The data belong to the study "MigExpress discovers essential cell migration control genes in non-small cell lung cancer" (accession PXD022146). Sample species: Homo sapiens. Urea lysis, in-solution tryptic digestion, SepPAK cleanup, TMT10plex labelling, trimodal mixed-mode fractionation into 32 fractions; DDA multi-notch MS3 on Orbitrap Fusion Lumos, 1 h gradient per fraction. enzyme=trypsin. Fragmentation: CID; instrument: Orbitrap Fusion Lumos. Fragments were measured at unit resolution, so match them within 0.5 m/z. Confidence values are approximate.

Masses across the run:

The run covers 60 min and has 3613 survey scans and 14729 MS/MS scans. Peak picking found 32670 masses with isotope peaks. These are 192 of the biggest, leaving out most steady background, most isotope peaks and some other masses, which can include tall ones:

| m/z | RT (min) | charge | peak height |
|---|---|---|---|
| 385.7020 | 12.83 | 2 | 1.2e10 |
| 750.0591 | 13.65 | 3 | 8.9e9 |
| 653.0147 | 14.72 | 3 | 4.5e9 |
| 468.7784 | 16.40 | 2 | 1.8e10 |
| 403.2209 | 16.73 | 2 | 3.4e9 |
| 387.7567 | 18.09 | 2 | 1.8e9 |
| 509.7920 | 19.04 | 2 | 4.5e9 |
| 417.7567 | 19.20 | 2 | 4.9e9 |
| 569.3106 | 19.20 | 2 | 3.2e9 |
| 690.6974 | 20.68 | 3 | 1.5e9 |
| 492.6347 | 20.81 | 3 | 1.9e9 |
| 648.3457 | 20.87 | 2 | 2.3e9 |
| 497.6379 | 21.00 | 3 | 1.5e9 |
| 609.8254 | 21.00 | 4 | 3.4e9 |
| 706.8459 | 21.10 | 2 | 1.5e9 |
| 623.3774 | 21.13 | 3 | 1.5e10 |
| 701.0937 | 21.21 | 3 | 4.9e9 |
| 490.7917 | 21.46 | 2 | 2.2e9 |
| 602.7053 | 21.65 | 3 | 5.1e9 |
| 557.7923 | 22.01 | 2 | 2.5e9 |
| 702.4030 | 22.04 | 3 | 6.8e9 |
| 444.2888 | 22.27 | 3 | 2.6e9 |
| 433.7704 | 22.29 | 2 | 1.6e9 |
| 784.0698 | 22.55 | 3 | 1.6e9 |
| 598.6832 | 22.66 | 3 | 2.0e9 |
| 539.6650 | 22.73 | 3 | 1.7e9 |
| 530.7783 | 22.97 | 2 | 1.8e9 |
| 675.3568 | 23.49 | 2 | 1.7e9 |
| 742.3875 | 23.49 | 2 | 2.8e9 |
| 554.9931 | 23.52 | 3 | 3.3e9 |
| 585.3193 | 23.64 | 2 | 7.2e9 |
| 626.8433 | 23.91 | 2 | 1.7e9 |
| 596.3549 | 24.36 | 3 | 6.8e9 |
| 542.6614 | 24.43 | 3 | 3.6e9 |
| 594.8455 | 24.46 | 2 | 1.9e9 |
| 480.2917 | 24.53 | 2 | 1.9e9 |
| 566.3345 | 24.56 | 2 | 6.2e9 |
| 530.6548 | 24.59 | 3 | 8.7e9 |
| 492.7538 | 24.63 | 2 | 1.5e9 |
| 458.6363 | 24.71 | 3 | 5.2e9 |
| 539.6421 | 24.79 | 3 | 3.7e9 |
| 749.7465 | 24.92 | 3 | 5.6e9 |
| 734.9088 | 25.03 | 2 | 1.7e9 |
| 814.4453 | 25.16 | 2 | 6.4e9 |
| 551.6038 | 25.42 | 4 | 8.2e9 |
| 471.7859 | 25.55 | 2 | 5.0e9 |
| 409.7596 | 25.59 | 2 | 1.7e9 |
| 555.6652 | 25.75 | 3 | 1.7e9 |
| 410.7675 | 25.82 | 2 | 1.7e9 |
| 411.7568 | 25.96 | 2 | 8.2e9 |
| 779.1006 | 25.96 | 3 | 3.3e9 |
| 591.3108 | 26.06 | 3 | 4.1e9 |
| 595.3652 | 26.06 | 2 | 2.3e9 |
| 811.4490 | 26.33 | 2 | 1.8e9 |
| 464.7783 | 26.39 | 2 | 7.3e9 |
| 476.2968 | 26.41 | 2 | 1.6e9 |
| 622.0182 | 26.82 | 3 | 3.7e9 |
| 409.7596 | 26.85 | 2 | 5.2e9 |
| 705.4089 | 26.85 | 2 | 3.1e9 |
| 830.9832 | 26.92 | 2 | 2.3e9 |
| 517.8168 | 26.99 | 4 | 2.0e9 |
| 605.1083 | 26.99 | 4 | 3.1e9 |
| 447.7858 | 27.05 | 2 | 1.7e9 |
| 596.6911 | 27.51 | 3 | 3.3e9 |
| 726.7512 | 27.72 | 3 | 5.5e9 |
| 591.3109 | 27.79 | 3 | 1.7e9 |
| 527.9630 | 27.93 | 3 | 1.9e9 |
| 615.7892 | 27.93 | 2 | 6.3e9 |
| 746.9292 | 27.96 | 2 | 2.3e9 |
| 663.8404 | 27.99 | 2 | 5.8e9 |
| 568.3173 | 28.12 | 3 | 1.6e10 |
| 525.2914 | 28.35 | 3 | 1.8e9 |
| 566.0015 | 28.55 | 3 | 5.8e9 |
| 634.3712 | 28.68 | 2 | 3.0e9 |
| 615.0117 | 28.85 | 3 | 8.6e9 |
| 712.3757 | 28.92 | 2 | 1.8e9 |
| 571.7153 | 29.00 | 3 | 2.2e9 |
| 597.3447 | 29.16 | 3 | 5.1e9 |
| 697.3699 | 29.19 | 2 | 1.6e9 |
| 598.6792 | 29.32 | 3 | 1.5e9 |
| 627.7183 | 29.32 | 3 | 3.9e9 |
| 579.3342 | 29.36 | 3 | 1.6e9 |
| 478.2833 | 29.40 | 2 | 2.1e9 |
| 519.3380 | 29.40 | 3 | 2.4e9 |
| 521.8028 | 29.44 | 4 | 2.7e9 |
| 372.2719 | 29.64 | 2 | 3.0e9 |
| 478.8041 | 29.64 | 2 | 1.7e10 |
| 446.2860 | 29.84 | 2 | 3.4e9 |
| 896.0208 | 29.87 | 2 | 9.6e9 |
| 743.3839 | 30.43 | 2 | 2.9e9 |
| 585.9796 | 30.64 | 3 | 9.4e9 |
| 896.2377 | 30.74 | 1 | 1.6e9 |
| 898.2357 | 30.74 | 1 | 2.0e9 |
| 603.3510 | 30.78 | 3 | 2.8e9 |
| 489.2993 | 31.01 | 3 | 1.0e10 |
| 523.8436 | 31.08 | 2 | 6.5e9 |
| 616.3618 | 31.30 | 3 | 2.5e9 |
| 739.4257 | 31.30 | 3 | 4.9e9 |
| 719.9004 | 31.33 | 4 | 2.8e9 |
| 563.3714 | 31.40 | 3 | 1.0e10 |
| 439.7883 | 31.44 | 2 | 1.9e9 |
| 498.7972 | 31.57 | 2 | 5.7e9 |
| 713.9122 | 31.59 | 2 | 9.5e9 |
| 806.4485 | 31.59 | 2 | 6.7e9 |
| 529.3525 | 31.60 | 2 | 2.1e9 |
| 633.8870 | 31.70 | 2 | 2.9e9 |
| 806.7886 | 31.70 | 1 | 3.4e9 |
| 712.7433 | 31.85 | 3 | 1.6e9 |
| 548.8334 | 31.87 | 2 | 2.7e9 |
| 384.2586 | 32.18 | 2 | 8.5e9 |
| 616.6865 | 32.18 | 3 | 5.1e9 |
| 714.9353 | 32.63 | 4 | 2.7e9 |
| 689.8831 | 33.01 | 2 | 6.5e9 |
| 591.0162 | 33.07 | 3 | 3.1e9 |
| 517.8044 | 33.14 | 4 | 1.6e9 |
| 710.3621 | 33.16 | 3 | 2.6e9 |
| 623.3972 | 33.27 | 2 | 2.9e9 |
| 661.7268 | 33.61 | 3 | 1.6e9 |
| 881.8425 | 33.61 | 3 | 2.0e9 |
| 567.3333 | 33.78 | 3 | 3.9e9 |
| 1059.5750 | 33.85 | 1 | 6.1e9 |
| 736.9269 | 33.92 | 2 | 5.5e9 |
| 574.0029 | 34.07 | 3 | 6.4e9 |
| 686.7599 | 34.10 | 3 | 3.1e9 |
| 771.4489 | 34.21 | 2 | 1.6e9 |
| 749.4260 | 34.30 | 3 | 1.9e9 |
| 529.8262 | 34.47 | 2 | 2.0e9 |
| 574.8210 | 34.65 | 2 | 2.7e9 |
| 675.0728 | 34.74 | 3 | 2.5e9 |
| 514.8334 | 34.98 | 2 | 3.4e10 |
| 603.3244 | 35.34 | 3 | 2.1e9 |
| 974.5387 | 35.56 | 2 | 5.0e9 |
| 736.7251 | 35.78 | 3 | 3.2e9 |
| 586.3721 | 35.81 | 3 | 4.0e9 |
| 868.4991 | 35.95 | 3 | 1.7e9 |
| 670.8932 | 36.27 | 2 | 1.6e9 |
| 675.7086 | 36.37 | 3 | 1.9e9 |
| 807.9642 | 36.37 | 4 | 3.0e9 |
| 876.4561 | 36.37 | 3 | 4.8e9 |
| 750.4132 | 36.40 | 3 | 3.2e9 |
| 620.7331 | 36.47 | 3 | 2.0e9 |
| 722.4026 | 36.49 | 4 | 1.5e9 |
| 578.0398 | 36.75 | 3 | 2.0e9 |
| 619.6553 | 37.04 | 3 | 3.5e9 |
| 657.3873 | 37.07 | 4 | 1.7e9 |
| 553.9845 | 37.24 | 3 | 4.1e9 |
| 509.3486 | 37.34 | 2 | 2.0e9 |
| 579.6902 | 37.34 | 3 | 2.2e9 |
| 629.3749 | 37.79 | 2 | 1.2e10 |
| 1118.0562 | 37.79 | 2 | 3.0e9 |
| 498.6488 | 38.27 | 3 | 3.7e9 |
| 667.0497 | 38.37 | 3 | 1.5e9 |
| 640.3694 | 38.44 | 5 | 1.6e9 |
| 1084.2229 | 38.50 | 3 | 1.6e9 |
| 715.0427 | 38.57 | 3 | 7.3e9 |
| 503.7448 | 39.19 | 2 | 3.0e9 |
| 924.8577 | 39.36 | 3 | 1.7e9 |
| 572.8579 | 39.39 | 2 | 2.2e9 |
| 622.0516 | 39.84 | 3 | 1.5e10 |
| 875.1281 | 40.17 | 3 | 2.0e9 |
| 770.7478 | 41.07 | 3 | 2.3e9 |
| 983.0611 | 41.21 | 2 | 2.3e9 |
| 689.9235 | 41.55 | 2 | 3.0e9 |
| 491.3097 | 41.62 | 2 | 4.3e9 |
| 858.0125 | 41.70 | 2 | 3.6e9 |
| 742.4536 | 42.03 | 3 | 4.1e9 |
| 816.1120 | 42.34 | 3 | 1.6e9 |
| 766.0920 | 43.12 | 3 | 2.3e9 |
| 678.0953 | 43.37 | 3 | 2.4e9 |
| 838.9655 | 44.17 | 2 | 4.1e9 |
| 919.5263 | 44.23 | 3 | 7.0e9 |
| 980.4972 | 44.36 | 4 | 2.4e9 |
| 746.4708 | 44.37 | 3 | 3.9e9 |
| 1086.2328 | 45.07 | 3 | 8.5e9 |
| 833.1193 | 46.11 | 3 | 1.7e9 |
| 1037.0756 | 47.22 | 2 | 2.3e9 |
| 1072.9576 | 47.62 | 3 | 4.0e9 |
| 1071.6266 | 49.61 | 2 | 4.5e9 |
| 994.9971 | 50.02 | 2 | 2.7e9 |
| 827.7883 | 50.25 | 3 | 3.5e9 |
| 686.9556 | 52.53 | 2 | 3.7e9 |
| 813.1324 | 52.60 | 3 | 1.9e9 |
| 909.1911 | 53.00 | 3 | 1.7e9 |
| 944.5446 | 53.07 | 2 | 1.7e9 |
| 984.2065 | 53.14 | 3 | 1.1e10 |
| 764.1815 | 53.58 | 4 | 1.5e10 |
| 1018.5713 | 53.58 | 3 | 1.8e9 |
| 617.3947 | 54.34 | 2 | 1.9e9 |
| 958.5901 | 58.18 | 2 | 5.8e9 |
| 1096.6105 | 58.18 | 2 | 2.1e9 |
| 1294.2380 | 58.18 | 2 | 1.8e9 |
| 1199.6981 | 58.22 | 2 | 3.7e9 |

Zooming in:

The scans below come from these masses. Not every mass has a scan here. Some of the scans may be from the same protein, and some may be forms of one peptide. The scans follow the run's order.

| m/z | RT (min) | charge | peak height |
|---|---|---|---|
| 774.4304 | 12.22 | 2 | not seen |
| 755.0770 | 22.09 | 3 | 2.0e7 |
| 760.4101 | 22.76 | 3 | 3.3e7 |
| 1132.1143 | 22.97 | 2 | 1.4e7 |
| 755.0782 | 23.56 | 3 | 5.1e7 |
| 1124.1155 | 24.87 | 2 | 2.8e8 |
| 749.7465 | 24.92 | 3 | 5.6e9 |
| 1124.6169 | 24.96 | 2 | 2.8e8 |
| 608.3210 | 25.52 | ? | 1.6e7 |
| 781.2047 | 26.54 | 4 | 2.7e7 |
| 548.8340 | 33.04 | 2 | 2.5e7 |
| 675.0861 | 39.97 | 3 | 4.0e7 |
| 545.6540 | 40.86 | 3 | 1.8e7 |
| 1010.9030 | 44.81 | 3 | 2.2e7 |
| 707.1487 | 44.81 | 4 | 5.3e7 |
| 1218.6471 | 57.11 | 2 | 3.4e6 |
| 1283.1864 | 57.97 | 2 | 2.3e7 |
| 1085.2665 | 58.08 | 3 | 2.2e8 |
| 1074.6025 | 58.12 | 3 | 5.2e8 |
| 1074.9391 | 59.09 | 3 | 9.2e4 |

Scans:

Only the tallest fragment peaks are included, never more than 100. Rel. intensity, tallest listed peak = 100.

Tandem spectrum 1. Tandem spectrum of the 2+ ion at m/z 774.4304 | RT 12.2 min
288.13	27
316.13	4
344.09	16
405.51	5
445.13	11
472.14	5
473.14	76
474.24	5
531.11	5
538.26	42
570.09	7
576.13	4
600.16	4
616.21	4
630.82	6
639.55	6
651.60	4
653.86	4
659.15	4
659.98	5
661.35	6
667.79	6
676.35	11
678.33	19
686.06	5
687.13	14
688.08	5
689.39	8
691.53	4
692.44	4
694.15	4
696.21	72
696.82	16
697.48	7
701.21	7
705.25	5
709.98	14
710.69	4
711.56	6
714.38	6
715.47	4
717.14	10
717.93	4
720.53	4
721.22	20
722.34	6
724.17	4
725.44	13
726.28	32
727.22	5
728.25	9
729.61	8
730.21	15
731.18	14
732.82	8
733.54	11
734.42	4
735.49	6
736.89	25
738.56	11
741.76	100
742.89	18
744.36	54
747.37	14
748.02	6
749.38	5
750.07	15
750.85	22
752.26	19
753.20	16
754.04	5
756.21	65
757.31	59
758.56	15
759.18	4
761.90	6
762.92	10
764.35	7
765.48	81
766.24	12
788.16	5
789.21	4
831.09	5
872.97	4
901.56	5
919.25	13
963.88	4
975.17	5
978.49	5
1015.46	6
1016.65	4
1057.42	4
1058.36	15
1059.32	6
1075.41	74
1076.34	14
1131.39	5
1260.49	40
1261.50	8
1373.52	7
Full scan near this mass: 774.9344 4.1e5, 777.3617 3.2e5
Marked peaks: 288.13 y2, 531.11 y4, 978.49 y8, 1075.41 y9, 538.26 y9(2+), 344.09 b1, 473.14 b2, 764.35 b5, 1260.49 b9, 1057.42 y9-H2O, 747.37 b5-NH3, 316.13 a1, 445.13 a2, 765.48 precursor-H2O(2+), 474.24 b2 isotope, 1076.34 y9 isotope, 1261.50 b9 isotope
Proposed sequence: (tmt)-NEPPPPRNELR (prob. 0.99)
Source protein: SAFB-like transcription modulator (SLTM, Q9NWH9)

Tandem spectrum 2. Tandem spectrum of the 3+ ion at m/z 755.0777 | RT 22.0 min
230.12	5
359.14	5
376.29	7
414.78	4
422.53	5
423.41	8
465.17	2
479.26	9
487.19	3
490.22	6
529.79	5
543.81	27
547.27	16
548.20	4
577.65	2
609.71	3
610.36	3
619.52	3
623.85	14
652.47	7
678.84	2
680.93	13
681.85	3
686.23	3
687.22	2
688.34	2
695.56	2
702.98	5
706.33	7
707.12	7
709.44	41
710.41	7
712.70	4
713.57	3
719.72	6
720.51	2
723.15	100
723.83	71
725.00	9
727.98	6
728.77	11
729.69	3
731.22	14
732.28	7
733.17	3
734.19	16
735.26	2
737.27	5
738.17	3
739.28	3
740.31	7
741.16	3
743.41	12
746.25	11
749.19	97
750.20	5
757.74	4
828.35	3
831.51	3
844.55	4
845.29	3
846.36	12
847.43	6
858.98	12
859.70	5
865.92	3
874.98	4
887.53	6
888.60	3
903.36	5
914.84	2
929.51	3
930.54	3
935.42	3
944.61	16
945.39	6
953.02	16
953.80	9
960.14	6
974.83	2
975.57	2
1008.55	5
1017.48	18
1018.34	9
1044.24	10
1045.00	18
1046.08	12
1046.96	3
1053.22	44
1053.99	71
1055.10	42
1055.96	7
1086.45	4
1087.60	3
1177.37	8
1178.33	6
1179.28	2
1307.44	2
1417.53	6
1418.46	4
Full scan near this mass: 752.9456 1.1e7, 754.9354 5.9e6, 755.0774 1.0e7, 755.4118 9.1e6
Marked peaks: 376.29 y1, 490.22 y2, 547.27 y3, 846.36 y5, 903.36 y6, 1017.48 y8, 1177.37 y9, 953.02 y14(2+), 487.19 b3, 844.55 b4, 479.26 b5(2+), 1086.45 b6, 543.81 b6(2+), 623.85 b7(2+), 652.47 b8(2+), 680.93 b9(2+), 709.44 b10(2+), 858.98 b12(2+), 887.53 b13(2+), 944.61 b14(2+), 731.22 y4-H2O, 548.20 y3 isotope, 847.43 y5 isotope, 1018.34 y8 isotope, 1087.60 b6 isotope, 1178.33 y9 isotope
Proposed sequence: (tmt)-EGAK(tmt)LEC(cam)GGGPW(ox)GNK(tmt) (prob. 0.75); another sequence or form (prob. 0.25)
Source protein: Aldehyde dehydrogenase 1A1 (ALDH1A1, P00352), if the peptide is right

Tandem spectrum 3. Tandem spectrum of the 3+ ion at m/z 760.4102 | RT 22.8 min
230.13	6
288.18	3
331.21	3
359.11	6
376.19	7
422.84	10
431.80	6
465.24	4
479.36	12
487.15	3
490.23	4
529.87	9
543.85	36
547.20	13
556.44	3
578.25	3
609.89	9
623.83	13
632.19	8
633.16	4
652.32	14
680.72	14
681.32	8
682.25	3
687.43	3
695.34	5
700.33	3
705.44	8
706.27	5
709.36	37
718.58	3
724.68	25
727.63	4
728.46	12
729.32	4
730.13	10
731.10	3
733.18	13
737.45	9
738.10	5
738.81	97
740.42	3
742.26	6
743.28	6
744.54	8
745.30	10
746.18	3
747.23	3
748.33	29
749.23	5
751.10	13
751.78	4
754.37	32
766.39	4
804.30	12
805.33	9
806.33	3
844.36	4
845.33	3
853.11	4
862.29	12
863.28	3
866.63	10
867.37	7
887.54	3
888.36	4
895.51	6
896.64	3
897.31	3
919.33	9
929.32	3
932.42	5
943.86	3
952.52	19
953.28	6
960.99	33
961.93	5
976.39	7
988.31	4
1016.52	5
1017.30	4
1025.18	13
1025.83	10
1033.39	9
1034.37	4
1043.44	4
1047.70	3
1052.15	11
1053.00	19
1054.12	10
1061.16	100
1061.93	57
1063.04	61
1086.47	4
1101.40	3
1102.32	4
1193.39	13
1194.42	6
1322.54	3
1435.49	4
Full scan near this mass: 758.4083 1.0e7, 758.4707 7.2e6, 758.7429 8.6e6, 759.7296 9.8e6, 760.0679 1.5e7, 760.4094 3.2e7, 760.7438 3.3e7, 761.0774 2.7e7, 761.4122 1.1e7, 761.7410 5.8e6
Marked peaks: 376.19 y1, 490.23 y2, 547.20 y3, 862.29 y5, 919.33 y6, 976.39 y7, 1033.39 y8, 1193.39 y9, 1322.54 y10, 1435.49 y11, 932.42 y13(2+), 960.99 y14(2+), 487.15 b3, 422.84 b4(2+), 479.36 b5(2+), 1086.47 b6, 543.85 b6(2+), 623.83 b7(2+), 652.32 b8(2+), 680.72 b9(2+), 709.36 b10(2+), 866.63 b12(2+), 895.51 b13(2+), 952.52 b14(2+), 747.23 y4-H2O, 748.33 y4-NH3, 754.37 precursor-H2O(3+), 749.23 y4-NH3 isotope, 863.28 y5 isotope, 1034.37 y8 isotope, 1194.42 y9 isotope
Proposed sequence: (tmt)-EGAK(tmt)LEC(cam)GGGPW(diox)GNK(tmt) (prob. 0.85); another sequence or form (prob. 0.15)
Source protein: Aldehyde dehydrogenase 1A1 (ALDH1A1, P00352)

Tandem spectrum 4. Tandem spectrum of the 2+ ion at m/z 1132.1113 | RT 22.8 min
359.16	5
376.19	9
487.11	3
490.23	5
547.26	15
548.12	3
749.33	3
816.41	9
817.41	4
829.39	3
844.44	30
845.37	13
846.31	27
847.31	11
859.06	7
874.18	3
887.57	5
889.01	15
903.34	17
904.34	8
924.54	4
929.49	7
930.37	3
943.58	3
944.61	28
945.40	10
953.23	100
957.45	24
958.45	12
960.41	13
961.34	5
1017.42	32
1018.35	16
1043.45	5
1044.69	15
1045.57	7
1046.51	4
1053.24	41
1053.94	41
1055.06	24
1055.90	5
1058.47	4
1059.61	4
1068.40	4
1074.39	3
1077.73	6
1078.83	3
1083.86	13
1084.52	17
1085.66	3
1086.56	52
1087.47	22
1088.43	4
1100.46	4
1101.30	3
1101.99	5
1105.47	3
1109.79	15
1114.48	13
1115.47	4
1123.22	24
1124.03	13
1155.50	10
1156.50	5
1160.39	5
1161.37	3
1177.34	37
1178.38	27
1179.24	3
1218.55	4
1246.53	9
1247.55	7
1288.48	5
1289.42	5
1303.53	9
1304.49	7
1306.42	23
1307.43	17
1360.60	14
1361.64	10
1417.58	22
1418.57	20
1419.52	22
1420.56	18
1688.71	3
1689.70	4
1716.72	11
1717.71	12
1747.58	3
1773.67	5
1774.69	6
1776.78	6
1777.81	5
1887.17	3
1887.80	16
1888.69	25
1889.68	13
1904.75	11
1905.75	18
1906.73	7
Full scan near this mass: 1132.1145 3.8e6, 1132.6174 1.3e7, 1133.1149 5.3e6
Compared with scan 3, this peptide measures about 16.00 Da lighter. Recurring here: that scan's b3, b6, y1, y2 and y3. Moved by the same mass: that scan's y5 to 846.31, y6 to 903.34, y7 to 960.41, y8 to 1017.42, y9 to 1177.34.
Marked peaks: 376.19 y1, 490.23 y2, 547.26 y3, 749.33 y4, 846.31 y5, 903.34 y6, 960.41 y7, 1017.42 y8, 1177.34 y9, 1306.42 y10, 1419.52 y11, 1776.78 y12, 889.01 y12(2+), 924.54 y13(2+), 1904.75 y14, 953.23 y14(2+), 487.11 b3, 844.44 b4, 957.45 b5, 1086.56 b6, 1246.53 b7, 1303.53 b8, 1360.60 b9, 1417.58 b10, 1716.72 b12, 1773.67 b13, 1887.80 b14, 829.39 y5-NH3, 1160.39 y9-NH3, 1288.48 y10-H2O, 1068.40 b6-H2O, 816.41 a4, 929.49 a5, 1058.47 a6, 1218.55 a7, 1688.71 a12, 1123.22 precursor-H2O(2+), 548.12 y3 isotope, 845.37 b4 isotope, 847.31 y5 isotope, 904.34 y6 isotope, 958.45 b5 isotope, 961.34 y7 isotope, 1018.35 y8 isotope, 1087.47 b6 isotope, 1161.37 y9-NH3 isotope, 1178.38 y9 isotope, 1247.55 b7 isotope, 1304.49 b8 isotope, 1307.43 y10 isotope, 1361.64 b9 isotope, 1418.57 b10 isotope, 1420.56 y11 isotope, 1717.71 b12 isotope, 1774.69 b13 isotope, 1777.81 y12 isotope
Proposed sequence: (tmt)-EGAK(tmt)LEC(cam)GGGPW(ox)GNK(tmt) (prob. 0.90)
Source protein: Aldehyde dehydrogenase 1A1 (ALDH1A1, P00352)

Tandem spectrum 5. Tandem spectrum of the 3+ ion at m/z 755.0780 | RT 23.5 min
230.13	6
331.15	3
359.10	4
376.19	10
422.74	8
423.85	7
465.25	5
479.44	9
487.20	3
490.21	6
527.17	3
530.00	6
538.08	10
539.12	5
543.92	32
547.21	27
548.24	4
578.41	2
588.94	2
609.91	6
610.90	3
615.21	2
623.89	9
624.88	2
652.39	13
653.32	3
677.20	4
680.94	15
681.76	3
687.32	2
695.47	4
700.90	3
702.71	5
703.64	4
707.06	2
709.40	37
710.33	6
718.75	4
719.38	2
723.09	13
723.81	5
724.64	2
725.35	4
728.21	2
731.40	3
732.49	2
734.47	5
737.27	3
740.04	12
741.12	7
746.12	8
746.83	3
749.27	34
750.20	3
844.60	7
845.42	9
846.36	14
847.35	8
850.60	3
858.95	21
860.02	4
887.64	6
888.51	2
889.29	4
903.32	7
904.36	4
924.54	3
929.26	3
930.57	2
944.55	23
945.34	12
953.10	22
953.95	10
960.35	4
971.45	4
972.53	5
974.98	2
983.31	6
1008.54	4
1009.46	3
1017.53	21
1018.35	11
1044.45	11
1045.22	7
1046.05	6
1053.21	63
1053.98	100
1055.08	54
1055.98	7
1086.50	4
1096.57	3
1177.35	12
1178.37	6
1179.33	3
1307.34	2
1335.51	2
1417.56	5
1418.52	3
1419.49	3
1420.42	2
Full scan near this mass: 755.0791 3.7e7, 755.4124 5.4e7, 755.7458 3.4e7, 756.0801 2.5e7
The same neutral mass as scan 4, in a different charge state. Shared peaks include scan 4's y4, y5, y6, y7, y8, y9, y13(2+) and y14(2+).
Marked peaks: 376.19 y1, 490.21 y2, 547.21 y3, 749.27 y4, 846.36 y5, 903.32 y6, 960.35 y7, 1017.53 y8, 1177.35 y9, 924.54 y13(2+), 953.10 y14(2+), 487.20 b3, 479.44 b5(2+), 1086.50 b6, 543.92 b6(2+), 623.89 b7(2+), 652.39 b8(2+), 680.94 b9(2+), 1417.56 b10, 709.40 b10(2+), 858.95 b12(2+), 944.55 b14(2+), 331.15 a1, 548.24 y3 isotope, 750.20 y4 isotope, 847.35 y5 isotope, 904.36 y6 isotope, 1018.35 y8 isotope, 1178.37 y9 isotope, 1418.52 b10 isotope
Proposed sequence: (tmt)-EGAK(tmt)LEC(cam)GGGPW(ox)GNK(tmt) (prob. 0.75); another sequence or form (prob. 0.25)
Source protein: Aldehyde dehydrogenase 1A1 (ALDH1A1, P00352), if the peptide is right

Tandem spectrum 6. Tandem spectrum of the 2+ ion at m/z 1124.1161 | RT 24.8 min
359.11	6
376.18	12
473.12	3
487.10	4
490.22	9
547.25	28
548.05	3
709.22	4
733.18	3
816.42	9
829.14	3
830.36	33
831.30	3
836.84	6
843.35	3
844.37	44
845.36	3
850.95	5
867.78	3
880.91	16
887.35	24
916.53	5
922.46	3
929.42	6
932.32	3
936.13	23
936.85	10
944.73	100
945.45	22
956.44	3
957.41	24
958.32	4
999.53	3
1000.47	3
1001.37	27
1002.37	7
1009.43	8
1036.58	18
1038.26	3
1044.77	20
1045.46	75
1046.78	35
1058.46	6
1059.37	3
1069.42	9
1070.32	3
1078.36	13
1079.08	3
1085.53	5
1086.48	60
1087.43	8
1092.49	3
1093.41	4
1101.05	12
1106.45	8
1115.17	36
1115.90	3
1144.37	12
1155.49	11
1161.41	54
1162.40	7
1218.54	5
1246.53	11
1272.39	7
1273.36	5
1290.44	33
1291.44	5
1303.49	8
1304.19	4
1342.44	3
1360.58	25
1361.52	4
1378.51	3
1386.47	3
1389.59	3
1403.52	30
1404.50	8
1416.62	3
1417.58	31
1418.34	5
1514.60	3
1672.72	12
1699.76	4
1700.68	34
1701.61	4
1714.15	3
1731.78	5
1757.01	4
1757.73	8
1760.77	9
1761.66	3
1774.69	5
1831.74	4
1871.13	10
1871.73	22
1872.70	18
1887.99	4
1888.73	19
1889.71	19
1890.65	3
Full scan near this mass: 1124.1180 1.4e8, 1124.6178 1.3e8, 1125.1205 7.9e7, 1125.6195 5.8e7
Relative to scan 4, this peptide measures about 15.99 Da lighter. Recurring here: scan 4's b6, b7, b8, b9, b10, y1, y2 and y3. Moved by the same mass: that scan's b12 to 1700.68, b13 to 1757.73, b14 to 1871.73, y4 to 733.18, y5 to 830.36.
Marked peaks: 376.18 y1, 490.22 y2, 547.25 y3, 733.18 y4, 830.36 y5, 887.35 y6, 1001.37 y8, 1161.41 y9, 1290.44 y10, 1403.52 y11, 1760.77 y12, 880.91 y12(2+), 1831.74 y13, 916.53 y13(2+), 1888.73 y14, 944.73 y14(2+), 487.10 b3, 844.37 b4, 957.41 b5, 1086.48 b6, 1246.53 b7, 1303.49 b8, 1360.58 b9, 1417.58 b10, 1514.60 b11, 1700.68 b12, 1757.73 b13, 1871.73 b14, 1144.37 y9-NH3, 1272.39 y10-H2O, 1386.47 y11-NH3, 1069.42 b6-NH3, 816.42 a4, 929.42 a5, 1058.46 a6, 1218.54 a7, 1389.59 a10, 1672.72 a12, 1115.17 precursor-H2O(2+), 548.05 y3 isotope, 831.30 y5 isotope, 845.36 b4 isotope, 958.32 b5 isotope, 1002.37 y8 isotope, 1070.32 b6-NH3 isotope, 1087.43 b6 isotope, 1162.40 y9 isotope, 1291.44 y10 isotope, 1361.52 b9 isotope, 1404.50 y11 isotope, 1701.61 b12 isotope, 1761.66 y12 isotope, 1872.70 b14 isotope, 1889.71 y14 isotope
Proposed sequence: (tmt)-EGAK(tmt)LEC(cam)GGGPWGNK(tmt) (prob. 0.99)
Source protein: Aldehyde dehydrogenase 1A1 (ALDH1A1, P00352)

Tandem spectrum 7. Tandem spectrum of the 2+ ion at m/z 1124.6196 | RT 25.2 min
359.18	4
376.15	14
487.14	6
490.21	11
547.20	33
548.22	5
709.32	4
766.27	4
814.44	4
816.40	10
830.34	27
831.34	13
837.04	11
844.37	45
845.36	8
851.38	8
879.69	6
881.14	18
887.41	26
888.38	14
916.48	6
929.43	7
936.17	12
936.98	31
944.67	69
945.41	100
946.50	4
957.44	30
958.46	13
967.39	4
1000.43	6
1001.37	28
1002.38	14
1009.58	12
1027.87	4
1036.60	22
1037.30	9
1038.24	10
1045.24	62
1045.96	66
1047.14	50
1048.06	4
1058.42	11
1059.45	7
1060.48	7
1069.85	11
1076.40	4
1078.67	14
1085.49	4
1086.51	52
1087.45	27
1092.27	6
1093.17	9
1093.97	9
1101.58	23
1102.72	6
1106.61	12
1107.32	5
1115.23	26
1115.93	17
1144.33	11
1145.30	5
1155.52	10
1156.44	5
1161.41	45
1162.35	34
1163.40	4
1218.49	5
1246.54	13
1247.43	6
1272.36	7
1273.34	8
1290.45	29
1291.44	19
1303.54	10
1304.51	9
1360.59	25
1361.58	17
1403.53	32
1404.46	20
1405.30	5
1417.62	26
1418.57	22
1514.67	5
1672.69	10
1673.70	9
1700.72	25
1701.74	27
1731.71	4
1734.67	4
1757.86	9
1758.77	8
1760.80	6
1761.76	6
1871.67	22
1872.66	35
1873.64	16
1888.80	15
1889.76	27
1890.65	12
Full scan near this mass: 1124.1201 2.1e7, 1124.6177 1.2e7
Marked peaks: 376.15 y1, 490.21 y2, 547.20 y3, 830.34 y5, 887.41 y6, 1001.37 y8, 1161.41 y9, 1290.45 y10, 1403.53 y11, 1760.80 y12, 916.48 y13(2+), 1888.80 y14, 945.41 y14(2+), 487.14 b3, 844.37 b4, 957.44 b5, 1086.51 b6, 1246.54 b7, 1303.54 b8, 1360.59 b9, 1417.62 b10, 709.32 b10(2+), 1514.67 b11, 1700.72 b12, 1757.86 b13, 1871.67 b14, 1272.36 y10-H2O, 1273.34 y10-NH3, 816.40 a4, 929.43 a5, 1218.49 a7, 1115.23 precursor-H2O(2+), 548.22 y3 isotope, 831.34 y5 isotope, 845.36 b4 isotope, 888.38 y6 isotope, 958.46 b5 isotope, 1002.38 y8 isotope, 1087.45 b6 isotope, 1162.35 y9 isotope, 1247.43 b7 isotope, 1291.44 y10 isotope, 1304.51 b8 isotope, 1361.58 b9 isotope, 1404.46 y11 isotope, 1418.57 b10 isotope, 1701.74 b12 isotope, 1758.77 b13 isotope, 1761.76 y12 isotope
Proposed sequence: (tmt)-EGAK(tmt)LEC(cam)GGGPWGNK(tmt) isolated at M+1 (prob. 0.99)
Source protein: Aldehyde dehydrogenase 1A1 (ALDH1A1, P00352)

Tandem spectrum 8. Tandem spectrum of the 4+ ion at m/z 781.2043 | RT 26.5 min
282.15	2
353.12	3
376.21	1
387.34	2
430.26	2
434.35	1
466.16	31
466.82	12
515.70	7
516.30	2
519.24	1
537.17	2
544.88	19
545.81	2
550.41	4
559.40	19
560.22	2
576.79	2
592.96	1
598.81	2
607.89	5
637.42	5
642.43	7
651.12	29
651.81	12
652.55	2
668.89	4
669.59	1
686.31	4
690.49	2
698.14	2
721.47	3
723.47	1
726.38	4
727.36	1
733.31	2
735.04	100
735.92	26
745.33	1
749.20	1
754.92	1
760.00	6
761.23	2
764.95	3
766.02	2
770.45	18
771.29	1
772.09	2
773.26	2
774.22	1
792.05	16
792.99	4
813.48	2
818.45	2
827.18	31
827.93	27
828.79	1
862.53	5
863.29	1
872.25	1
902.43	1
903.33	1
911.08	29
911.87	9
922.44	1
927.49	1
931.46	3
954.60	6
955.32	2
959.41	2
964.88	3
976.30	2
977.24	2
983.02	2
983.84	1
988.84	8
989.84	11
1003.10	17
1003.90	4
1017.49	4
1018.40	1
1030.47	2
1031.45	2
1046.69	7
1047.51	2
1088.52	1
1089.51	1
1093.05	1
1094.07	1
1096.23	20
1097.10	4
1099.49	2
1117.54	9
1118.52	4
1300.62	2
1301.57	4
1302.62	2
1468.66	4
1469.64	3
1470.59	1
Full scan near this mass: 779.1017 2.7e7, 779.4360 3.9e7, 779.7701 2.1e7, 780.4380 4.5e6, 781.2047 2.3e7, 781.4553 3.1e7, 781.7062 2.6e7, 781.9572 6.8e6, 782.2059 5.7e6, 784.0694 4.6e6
Marked peaks: 544.88 y7(2+), 651.12 y9(2+), 686.31 y10(2+), 1468.66 y11, 735.04 y11(2+), 770.45 y12(2+), 827.18 y13(2+), 862.53 y14(2+), 911.08 y15(2+), 954.60 y16(2+), 1003.10 y17(2+), 1046.69 y18(2+), 1096.23 y19(2+), 466.16 b4(2+), 1030.47 b5, 1117.54 b6, 559.40 b6(2+), 1301.57 b8, 651.81 b8(2+), 792.05 b11(2+), 827.93 b12(2+), 1017.49 b16(2+), 1031.45 b5 isotope, 1118.52 b6 isotope, 1302.62 b8 isotope
Proposed sequence: (tmt)-TK(tmt)QDVSPSPALAPAPDSVEQLRK(tmt) (prob. 0.99)
Source protein: DENN domain-containing protein 1A (DENND1A, Q8TEH3)

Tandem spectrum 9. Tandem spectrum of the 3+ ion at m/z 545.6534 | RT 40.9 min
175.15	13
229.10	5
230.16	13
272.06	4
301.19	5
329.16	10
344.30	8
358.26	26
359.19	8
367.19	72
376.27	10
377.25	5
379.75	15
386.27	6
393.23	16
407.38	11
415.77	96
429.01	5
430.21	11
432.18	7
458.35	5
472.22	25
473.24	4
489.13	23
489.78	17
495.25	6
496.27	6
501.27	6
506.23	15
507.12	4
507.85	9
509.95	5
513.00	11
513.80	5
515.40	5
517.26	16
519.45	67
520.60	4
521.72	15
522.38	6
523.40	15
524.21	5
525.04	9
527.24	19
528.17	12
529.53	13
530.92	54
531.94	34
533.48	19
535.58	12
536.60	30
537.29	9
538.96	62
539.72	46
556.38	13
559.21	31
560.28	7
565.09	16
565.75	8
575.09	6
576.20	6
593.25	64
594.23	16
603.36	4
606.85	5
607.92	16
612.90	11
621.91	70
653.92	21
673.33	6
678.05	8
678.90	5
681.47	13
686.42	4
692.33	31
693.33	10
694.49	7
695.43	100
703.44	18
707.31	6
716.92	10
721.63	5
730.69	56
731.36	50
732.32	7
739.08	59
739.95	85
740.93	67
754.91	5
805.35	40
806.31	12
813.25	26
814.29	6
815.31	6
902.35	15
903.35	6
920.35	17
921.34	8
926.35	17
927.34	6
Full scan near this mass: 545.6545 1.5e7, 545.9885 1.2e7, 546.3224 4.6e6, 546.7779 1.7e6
Marked peaks: 175.15 y1, 393.23 y3, 506.23 y4, 593.25 y5, 692.33 y6, 805.35 y7, 920.35 y8, 538.96 y9(2+), 603.36 y10(2+), 653.92 y11(2+), 329.16 b1, 430.21 b2, 559.21 b3, 358.26 b4(2+), 415.77 b5(2+), 472.22 b6(2+), 521.72 b7(2+), 565.09 b8(2+), 621.91 b9(2+), 695.43 b10(2+), 730.69 b11(2+), 576.20 y5-NH3, 813.25 b5-NH3, 556.38 b8-H2O(2+), 612.90 b9-H2O(2+), 301.19 a1, 507.12 y4 isotope, 560.28 b3 isotope, 594.23 y5 isotope, 693.33 y6 isotope, 806.31 y7 isotope, 814.29 b5-NH3 isotope, 921.34 y8 isotope
Proposed sequence: (tmt)-VTERDLVSLFAR (prob. 0.99)
Source protein: RNA-binding protein 41 (RBM41, Q96IZ5)

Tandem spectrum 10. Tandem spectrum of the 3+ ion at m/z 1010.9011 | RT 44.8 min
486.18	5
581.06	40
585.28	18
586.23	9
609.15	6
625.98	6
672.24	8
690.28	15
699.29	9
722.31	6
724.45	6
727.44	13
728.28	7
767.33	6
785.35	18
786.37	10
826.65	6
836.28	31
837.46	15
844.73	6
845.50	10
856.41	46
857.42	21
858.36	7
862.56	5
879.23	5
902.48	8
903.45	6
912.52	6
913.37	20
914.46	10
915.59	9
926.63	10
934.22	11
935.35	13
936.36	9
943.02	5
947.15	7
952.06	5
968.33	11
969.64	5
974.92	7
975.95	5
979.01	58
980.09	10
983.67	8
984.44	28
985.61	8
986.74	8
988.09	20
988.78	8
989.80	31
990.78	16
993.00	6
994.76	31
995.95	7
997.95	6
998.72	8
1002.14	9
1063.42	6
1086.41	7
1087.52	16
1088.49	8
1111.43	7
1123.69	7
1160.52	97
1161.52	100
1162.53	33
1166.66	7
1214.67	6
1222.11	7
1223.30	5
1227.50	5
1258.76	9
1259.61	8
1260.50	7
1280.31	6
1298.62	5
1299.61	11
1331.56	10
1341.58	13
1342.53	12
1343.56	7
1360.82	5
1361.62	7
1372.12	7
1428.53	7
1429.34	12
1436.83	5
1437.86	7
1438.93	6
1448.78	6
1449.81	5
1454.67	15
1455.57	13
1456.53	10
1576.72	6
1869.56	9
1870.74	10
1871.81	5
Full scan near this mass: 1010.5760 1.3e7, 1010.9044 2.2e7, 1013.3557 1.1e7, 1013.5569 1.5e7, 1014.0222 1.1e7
Marked peaks: 699.29 y6, 836.28 y7, 935.35 y8, 1063.42 y9, 1160.52 y10, 581.06 y10(2+), 1259.61 y11, 1360.82 y12, 724.45 y13(2+), 1576.72 y14, 845.50 y15(2+), 1123.69 y21(2+), 1280.31 y24(2+), 585.28 b3, 672.24 b4, 785.35 b5, 856.41 b6, 913.37 b7, 1111.43 b9, 1341.58 b11, 1454.67 b12, 984.44 b17(2+), 1166.66 b20(2+), 1258.76 b22(2+), 1372.12 b24(2+), 1002.14 y18-H2O(2+), 767.33 b5-H2O, 586.23 b3 isotope, 786.37 b5 isotope, 837.46 y7 isotope, 857.42 b6 isotope, 914.46 b7 isotope, 936.36 y8 isotope, 1260.50 y11 isotope, 1342.53 b11 isotope, 1455.57 b12 isotope
Proposed sequence: (tmt)-ELISLAGPTDDIQ(deam)STVPQVHALNILR (prob. 0.75); (tmt)-ELISLAGPTDDIQSTVPQVHALNILR isolated at M+1 (prob. 0.10); another sequence or form (prob. 0.15)
The 1 Da shift has two readings: isotope or deamidation.
Source protein: tRNA (32-2'-O)-methyltransferase regulator THADA (THADA, Q6YHU6), if the peptide is right

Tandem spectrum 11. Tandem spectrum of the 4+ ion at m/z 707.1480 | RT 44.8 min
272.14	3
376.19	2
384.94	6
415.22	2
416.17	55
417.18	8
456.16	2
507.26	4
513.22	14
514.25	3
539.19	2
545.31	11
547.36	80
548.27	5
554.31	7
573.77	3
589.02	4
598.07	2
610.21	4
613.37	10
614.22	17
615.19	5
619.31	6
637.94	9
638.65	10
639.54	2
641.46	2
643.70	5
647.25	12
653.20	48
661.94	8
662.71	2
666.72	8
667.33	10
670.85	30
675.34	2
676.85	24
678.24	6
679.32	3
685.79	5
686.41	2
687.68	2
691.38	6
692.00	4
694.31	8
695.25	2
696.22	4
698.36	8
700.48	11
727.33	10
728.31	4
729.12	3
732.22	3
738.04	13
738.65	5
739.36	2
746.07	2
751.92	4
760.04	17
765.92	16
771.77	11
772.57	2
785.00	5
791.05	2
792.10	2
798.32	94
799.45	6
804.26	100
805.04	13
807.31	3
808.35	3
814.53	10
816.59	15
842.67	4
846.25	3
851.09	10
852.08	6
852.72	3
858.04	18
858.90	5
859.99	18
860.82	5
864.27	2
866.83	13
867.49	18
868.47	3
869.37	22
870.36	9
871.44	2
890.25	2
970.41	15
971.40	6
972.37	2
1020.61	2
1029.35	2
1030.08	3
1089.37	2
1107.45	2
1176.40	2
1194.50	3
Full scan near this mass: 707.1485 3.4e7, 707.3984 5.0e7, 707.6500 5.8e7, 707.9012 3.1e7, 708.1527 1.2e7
Marked peaks: 272.14 y2, 456.16 y4, 513.22 y5, 614.22 y6, 727.33 y7, 798.32 y8, 869.37 y9, 970.41 y10, 1194.50 y12, 866.83 y17(2+), 804.26 y23(3+), 416.17 b2, 547.36 b8(2+), 666.72 b11(2+), 760.04 b12(2+), 816.59 b13(2+), 859.99 b14(2+), 653.20 b16(3+), 676.85 b17(3+), 700.48 b18(3+), 814.53 b22(3+), 858.04 y17-H2O(2+), 851.09 b14-H2O(2+), 771.77 y22(3+) or b20(3+), 417.18 b2 isotope, 514.25 y5 isotope, 615.19 y6 isotope, 728.31 y7 isotope, 799.45 y8 isotope, 870.36 y9 isotope, 971.40 y10 isotope
Proposed sequence: (tmt)-ADPVRPIDPAAWLSHTAALTGALPR (prob. 0.99)
Source protein: Segment polarity protein dishevelled homolog DVL-1 (DVL1, O14640)

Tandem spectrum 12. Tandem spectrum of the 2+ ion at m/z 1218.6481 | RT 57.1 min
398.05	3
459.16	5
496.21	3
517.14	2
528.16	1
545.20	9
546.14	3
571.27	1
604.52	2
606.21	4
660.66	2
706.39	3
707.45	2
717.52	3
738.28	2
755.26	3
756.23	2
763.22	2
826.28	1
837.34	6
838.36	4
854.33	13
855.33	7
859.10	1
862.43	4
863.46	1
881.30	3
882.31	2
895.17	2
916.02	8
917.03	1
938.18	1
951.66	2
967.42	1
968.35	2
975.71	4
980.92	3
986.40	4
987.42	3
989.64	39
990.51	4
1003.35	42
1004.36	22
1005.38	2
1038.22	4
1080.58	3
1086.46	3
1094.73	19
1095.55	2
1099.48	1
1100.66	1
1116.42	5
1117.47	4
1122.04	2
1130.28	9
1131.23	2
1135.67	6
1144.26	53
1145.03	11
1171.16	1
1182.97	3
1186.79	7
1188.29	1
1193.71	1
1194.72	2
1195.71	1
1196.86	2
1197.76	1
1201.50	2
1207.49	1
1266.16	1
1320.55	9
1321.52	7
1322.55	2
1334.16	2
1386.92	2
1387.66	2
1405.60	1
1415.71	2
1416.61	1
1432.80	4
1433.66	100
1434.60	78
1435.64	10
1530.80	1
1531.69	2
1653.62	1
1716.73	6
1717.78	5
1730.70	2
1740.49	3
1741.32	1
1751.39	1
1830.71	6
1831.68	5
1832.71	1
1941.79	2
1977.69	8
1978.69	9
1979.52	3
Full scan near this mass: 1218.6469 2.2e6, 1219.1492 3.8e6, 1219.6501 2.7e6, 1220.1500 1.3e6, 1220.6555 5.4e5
Marked peaks: 459.16 y4, 606.21 y5, 1003.35 y8, 1116.42 y9, 496.21 b2, 706.39 b4, 862.43 b6, 1207.49 b9, 1320.55 b10, 1433.66 b11, 1716.73 b13, 1830.71 b14, 989.64 b15(2+), 1094.73 b17(2+), 1144.26 b18(2+), 986.40 y8-NH3, 863.46 b6 isotope, 987.42 y8-NH3 isotope, 1117.47 y9 isotope, 1321.52 b10 isotope, 1434.60 b11 isotope, 1717.78 b13 isotope, 1831.68 b14 isotope
Proposed sequence: (tmt)-HEPIGVC(cam)GQIIPWNFPLVM (prob. 0.99)
Source protein: Aldehyde dehydrogenase 1A1 (ALDH1A1, P00352)

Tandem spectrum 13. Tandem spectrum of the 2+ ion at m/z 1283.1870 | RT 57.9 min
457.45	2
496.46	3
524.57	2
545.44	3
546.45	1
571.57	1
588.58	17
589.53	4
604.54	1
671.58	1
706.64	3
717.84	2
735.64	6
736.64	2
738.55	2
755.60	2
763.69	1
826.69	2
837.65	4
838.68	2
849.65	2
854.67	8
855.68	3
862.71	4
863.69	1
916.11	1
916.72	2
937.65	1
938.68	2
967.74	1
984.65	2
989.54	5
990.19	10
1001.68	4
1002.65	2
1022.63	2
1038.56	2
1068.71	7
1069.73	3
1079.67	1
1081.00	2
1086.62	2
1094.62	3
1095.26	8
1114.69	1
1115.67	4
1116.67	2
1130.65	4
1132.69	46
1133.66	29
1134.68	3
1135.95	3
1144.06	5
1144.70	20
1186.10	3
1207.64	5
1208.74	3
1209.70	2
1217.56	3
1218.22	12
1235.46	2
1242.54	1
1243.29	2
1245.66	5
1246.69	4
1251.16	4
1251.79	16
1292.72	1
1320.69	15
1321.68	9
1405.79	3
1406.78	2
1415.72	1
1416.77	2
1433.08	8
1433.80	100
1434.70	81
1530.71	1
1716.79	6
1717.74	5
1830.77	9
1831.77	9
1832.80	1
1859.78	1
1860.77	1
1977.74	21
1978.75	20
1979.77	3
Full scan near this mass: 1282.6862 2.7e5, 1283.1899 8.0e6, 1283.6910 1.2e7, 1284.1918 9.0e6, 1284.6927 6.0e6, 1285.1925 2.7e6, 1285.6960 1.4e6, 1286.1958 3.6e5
Relative to scan 12, the neutral mass is about 129.08 Da heavier. The peaks in common include that scan's b2, b4, b6, b9, b10, b11, b13 and b14. Shifted by that mass: scan 12's y4 to 588.58 (y5 here), y8 to 1132.69 (y9 here), y9 to 1245.66 (y10 here).
Marked peaks: 588.58 y5, 1132.69 y9, 1245.66 y10, 496.46 b2, 706.64 b4, 862.71 b6, 1207.64 b9, 1320.69 b10, 1433.80 b11, 1716.79 b13, 1830.77 b14, 1977.74 b15, 1115.67 y9-NH3, 1416.77 b11-NH3, 1405.79 a11, 589.53 y5 isotope, 863.69 b6 isotope, 1116.67 y9-NH3 isotope, 1133.66 y9 isotope, 1208.74 b9 isotope, 1246.69 y10 isotope, 1321.68 b10 isotope, 1434.70 b11 isotope, 1717.74 b13 isotope, 1831.77 b14 isotope, 1978.75 b15 isotope
Proposed sequence: (tmt)-HEPIGVC(cam)GQIIPWNFPLVM(ox)L (prob. 0.99)
Source protein: Aldehyde dehydrogenase 1A1 (ALDH1A1, P00352)

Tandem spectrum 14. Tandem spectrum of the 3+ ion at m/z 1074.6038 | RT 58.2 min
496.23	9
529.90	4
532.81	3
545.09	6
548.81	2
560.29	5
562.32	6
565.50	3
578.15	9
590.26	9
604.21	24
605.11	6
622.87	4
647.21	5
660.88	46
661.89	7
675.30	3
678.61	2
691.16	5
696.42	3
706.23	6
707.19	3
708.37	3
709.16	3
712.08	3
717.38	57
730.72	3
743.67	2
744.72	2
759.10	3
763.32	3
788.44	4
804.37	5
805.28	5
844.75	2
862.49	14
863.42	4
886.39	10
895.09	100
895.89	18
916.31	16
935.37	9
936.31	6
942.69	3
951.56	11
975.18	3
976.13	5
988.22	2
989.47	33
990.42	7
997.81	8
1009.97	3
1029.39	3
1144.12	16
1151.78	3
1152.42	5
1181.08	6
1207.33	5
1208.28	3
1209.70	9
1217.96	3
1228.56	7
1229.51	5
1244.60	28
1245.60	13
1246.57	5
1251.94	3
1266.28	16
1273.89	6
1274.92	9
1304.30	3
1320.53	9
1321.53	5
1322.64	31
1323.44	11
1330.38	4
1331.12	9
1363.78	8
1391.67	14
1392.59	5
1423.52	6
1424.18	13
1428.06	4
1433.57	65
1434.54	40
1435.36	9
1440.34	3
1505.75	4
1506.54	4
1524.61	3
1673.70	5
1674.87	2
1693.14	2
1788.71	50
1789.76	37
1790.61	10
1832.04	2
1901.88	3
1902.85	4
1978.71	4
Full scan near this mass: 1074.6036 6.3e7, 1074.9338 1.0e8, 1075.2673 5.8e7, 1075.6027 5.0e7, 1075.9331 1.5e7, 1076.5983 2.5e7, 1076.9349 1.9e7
Relative to scan 13, the neutral mass is about 656.43 Da heavier. The peaks in common include that scan's b2, b4, b6, b10 and b11. Moved by the same mass: scan 13's y5 to 1244.60 (y8 here), y9 to 1788.71 (y12 here), y10 to 1901.88 (y13 here).
Marked peaks: 562.32 y2, 675.30 y3, 788.44 y4, 935.37 y5, 1244.60 y8, 622.87 y8(2+), 1391.67 y9, 696.42 y9(2+), 1505.75 y10, 1788.71 y12, 895.09 y12(2+), 1901.88 y13, 951.56 y13(2+), 1363.78 y21(2+), 1428.06 y22(2+), 496.23 b2, 706.23 b4, 763.32 b5, 862.49 b6, 604.21 b9(2+), 1320.53 b10, 660.88 b10(2+), 1433.57 b11, 717.38 b11(2+), 916.31 b14(2+), 989.47 b15(2+), 1144.12 b18(2+), 1331.12 b21(2+), 1424.18 b22(2+), 886.39 y12-NH3(2+) or y12-H2O(2+), 707.19 b4 isotope, 863.42 b6 isotope, 936.31 y5 isotope, 1245.60 y8 isotope, 1392.59 y9 isotope, 1434.54 b11 isotope, 1789.76 y12 isotope, 1902.85 y13 isotope
Proposed sequence: (tmt)-HEPIGVC(cam)GQIIPWNFPLVM(ox)LIWK(tmt) (prob. 0.95); (tmt)-HEPIGVC(cam)GQIIPWNFPLVMLIW(ox)K(tmt) (prob. 0.05)
The doubt is over which residue is modified.
Source protein: Aldehyde dehydrogenase 1A1 (ALDH1A1, P00352)

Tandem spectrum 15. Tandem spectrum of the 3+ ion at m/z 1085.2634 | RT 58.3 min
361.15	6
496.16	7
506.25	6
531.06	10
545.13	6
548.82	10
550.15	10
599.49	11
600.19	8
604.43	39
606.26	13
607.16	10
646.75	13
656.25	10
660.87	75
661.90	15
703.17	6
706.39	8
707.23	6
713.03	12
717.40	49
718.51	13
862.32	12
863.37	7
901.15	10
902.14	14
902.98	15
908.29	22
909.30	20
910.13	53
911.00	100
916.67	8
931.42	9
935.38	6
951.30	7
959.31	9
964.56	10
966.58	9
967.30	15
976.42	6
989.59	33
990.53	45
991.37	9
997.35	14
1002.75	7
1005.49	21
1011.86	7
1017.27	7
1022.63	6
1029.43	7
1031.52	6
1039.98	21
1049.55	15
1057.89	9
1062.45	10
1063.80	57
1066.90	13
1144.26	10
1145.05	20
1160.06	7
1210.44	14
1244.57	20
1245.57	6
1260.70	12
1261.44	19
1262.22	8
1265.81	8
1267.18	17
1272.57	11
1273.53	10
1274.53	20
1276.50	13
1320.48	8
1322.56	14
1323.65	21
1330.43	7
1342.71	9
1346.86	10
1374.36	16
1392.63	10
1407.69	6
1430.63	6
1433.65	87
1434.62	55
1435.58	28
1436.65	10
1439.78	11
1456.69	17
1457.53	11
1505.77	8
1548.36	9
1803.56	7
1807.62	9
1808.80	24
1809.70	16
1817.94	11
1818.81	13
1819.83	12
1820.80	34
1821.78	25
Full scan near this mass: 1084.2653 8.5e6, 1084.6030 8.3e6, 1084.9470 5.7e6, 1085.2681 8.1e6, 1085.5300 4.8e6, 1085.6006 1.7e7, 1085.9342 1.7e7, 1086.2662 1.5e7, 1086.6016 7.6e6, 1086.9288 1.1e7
Against scan 14, the neutral mass is about 31.98 Da heavier. The peaks in common include that scan's b2, b4, b9(2+), b10(2+), b11, b11(2+), b15(2+) and b18(2+). Moved by the same mass, divided by the ion's charge: that scan's b22(2+) to 1439.78, y12 to 1820.80, y12(2+) to 911.00.
Marked peaks: 1820.80 y12, 911.00 y12(2+), 496.16 b2, 706.39 b4, 1022.63 b7, 604.43 b9(2+), 660.87 b10(2+), 1433.65 b11, 717.40 b11(2+), 989.59 b15(2+), 1144.26 b18(2+), 1439.78 b22(2+), 1049.55 y6-NH3, 862.32 b6 or y11(2+), 1274.53 b20(2+) or y19(2+), 1434.62 b11 isotope, 1821.78 y12 isotope
Proposed sequence: (tmt)-HEPIGVC(cam)GQIIPWNFPLVM(ox)LIW(diox)K(tmt) (prob. 0.55); (tmt)-HEPIGVC(cam)GQIIPW(diox)NFPLVM(ox)LIWK(tmt) (prob. 0.25); another sequence or form (prob. 0.20)
The doubt is over which residue is modified.
Source protein: Aldehyde dehydrogenase 1A1 (ALDH1A1, P00352), if the peptide is right

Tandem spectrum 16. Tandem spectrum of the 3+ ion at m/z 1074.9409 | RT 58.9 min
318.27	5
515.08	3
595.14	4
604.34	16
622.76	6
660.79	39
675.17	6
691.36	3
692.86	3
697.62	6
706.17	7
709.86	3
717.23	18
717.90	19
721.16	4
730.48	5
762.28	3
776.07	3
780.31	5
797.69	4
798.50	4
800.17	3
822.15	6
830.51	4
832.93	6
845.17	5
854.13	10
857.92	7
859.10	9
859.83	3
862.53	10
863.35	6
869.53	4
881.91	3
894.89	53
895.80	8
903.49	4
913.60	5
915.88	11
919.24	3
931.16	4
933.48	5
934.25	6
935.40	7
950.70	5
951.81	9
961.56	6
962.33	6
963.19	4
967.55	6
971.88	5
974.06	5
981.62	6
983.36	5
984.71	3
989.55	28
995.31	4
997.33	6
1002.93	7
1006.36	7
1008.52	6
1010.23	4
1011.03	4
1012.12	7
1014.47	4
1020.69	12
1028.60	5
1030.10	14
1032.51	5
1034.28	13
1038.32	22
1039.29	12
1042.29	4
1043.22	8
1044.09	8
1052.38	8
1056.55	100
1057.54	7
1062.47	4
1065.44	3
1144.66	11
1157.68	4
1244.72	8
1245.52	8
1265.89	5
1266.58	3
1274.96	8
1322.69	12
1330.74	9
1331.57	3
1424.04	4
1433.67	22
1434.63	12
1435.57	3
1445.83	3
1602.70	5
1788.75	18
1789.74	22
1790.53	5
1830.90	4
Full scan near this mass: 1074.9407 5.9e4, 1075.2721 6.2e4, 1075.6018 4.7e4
Marked peaks: 675.17 y3, 935.40 y5, 1034.28 y6, 1244.72 y8, 1788.75 y12, 894.89 y12(2+), 951.81 y13(2+), 706.17 b4, 862.53 b6, 604.34 b9(2+), 660.79 b10(2+), 1433.67 b11, 717.23 b11(2+), 859.10 b13(2+), 1830.90 b14, 915.88 b14(2+), 989.55 b15(2+), 1038.32 b16(2+), 1330.74 b21(2+), 863.35 b6 isotope, 1245.52 y8 isotope, 1434.63 b11 isotope, 1789.74 y12 isotope
Proposed sequence: (tmt)-HEPIGVC(cam)GQIIPWNFPLVM(ox)LIWK(tmt) isolated at M+1 (prob. 0.50); (tmt)-HEPIGVC(cam)GQIIPWNFPLVMLIW(ox)K(tmt) isolated at M+1 (prob. 0.45)
The doubt is over which residue is modified.
Source protein: Aldehyde dehydrogenase 1A1 (ALDH1A1, P00352)

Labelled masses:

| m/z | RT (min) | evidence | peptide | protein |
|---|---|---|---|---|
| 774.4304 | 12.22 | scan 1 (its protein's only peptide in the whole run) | (tmt)-NEPPPPRNELR | SLTM (rests on one peptide) |
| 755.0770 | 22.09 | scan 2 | (tmt)-EGAK(tmt)LEC(cam)GGGPW(ox)GNK(tmt) (uncertain) | ALDH1A1, if the peptide is right |
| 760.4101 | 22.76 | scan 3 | (tmt)-EGAK(tmt)LEC(cam)GGGPW(diox)GNK(tmt) | ALDH1A1 |
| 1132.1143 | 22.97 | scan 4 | (tmt)-EGAK(tmt)LEC(cam)GGGPW(ox)GNK(tmt) | ALDH1A1 |
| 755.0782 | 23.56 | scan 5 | (tmt)-EGAK(tmt)LEC(cam)GGGPW(ox)GNK(tmt) (uncertain) | ALDH1A1, if the peptide is right |
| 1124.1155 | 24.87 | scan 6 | (tmt)-EGAK(tmt)LEC(cam)GGGPWGNK(tmt) | ALDH1A1 |
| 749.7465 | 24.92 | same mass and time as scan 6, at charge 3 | (tmt)-EGAK(tmt)LEC(cam)GGGPWGNK(tmt) | ALDH1A1 |
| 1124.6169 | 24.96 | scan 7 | (tmt)-EGAK(tmt)LEC(cam)GGGPWGNK(tmt) isolated at M+1 | ALDH1A1 |
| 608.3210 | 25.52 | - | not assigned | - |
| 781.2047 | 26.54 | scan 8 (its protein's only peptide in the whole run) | (tmt)-TK(tmt)QDVSPSPALAPAPDSVEQLRK(tmt) | DENND1A (rests on one peptide) |
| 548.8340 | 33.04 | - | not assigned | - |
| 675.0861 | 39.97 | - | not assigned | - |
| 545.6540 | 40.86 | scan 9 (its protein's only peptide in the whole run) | (tmt)-VTERDLVSLFAR | RBM41 (rests on one peptide) |
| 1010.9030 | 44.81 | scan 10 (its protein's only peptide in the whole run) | (tmt)-ELISLAGPTDDIQ(deam)STVPQVHALNILR (uncertain) | THADA, if the peptide is right (rests on one peptide) |
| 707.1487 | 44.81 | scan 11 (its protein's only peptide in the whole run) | (tmt)-ADPVRPIDPAAWLSHTAALTGALPR | DVL1 (rests on one peptide) |
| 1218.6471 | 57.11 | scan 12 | (tmt)-HEPIGVC(cam)GQIIPWNFPLVM | ALDH1A1 |
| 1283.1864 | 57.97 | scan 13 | (tmt)-HEPIGVC(cam)GQIIPWNFPLVM(ox)L | ALDH1A1 |
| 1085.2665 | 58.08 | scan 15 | (tmt)-HEPIGVC(cam)GQIIPWNFPLVM(ox)LIW(diox)K(tmt) (uncertain) | ALDH1A1, if the peptide is right |
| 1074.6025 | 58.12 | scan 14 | (tmt)-HEPIGVC(cam)GQIIPWNFPLVM(ox)LIWK(tmt) (site uncertain) | ALDH1A1 |
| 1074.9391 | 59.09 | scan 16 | (tmt)-HEPIGVC(cam)GQIIPWNFPLVM(ox)LIWK(tmt) isolated at M+1 (site uncertain) | ALDH1A1 |

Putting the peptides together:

- Scans 3, 4, 6, 7, 12, 13, 14 and 16: 4 peptides of Aldehyde dehydrogenase 1A1 (ALDH1A1, P00352). These scans cover residues 157-179 and 364-378 of its 501 residues. Scans 2, 5 and 15 may belong here too.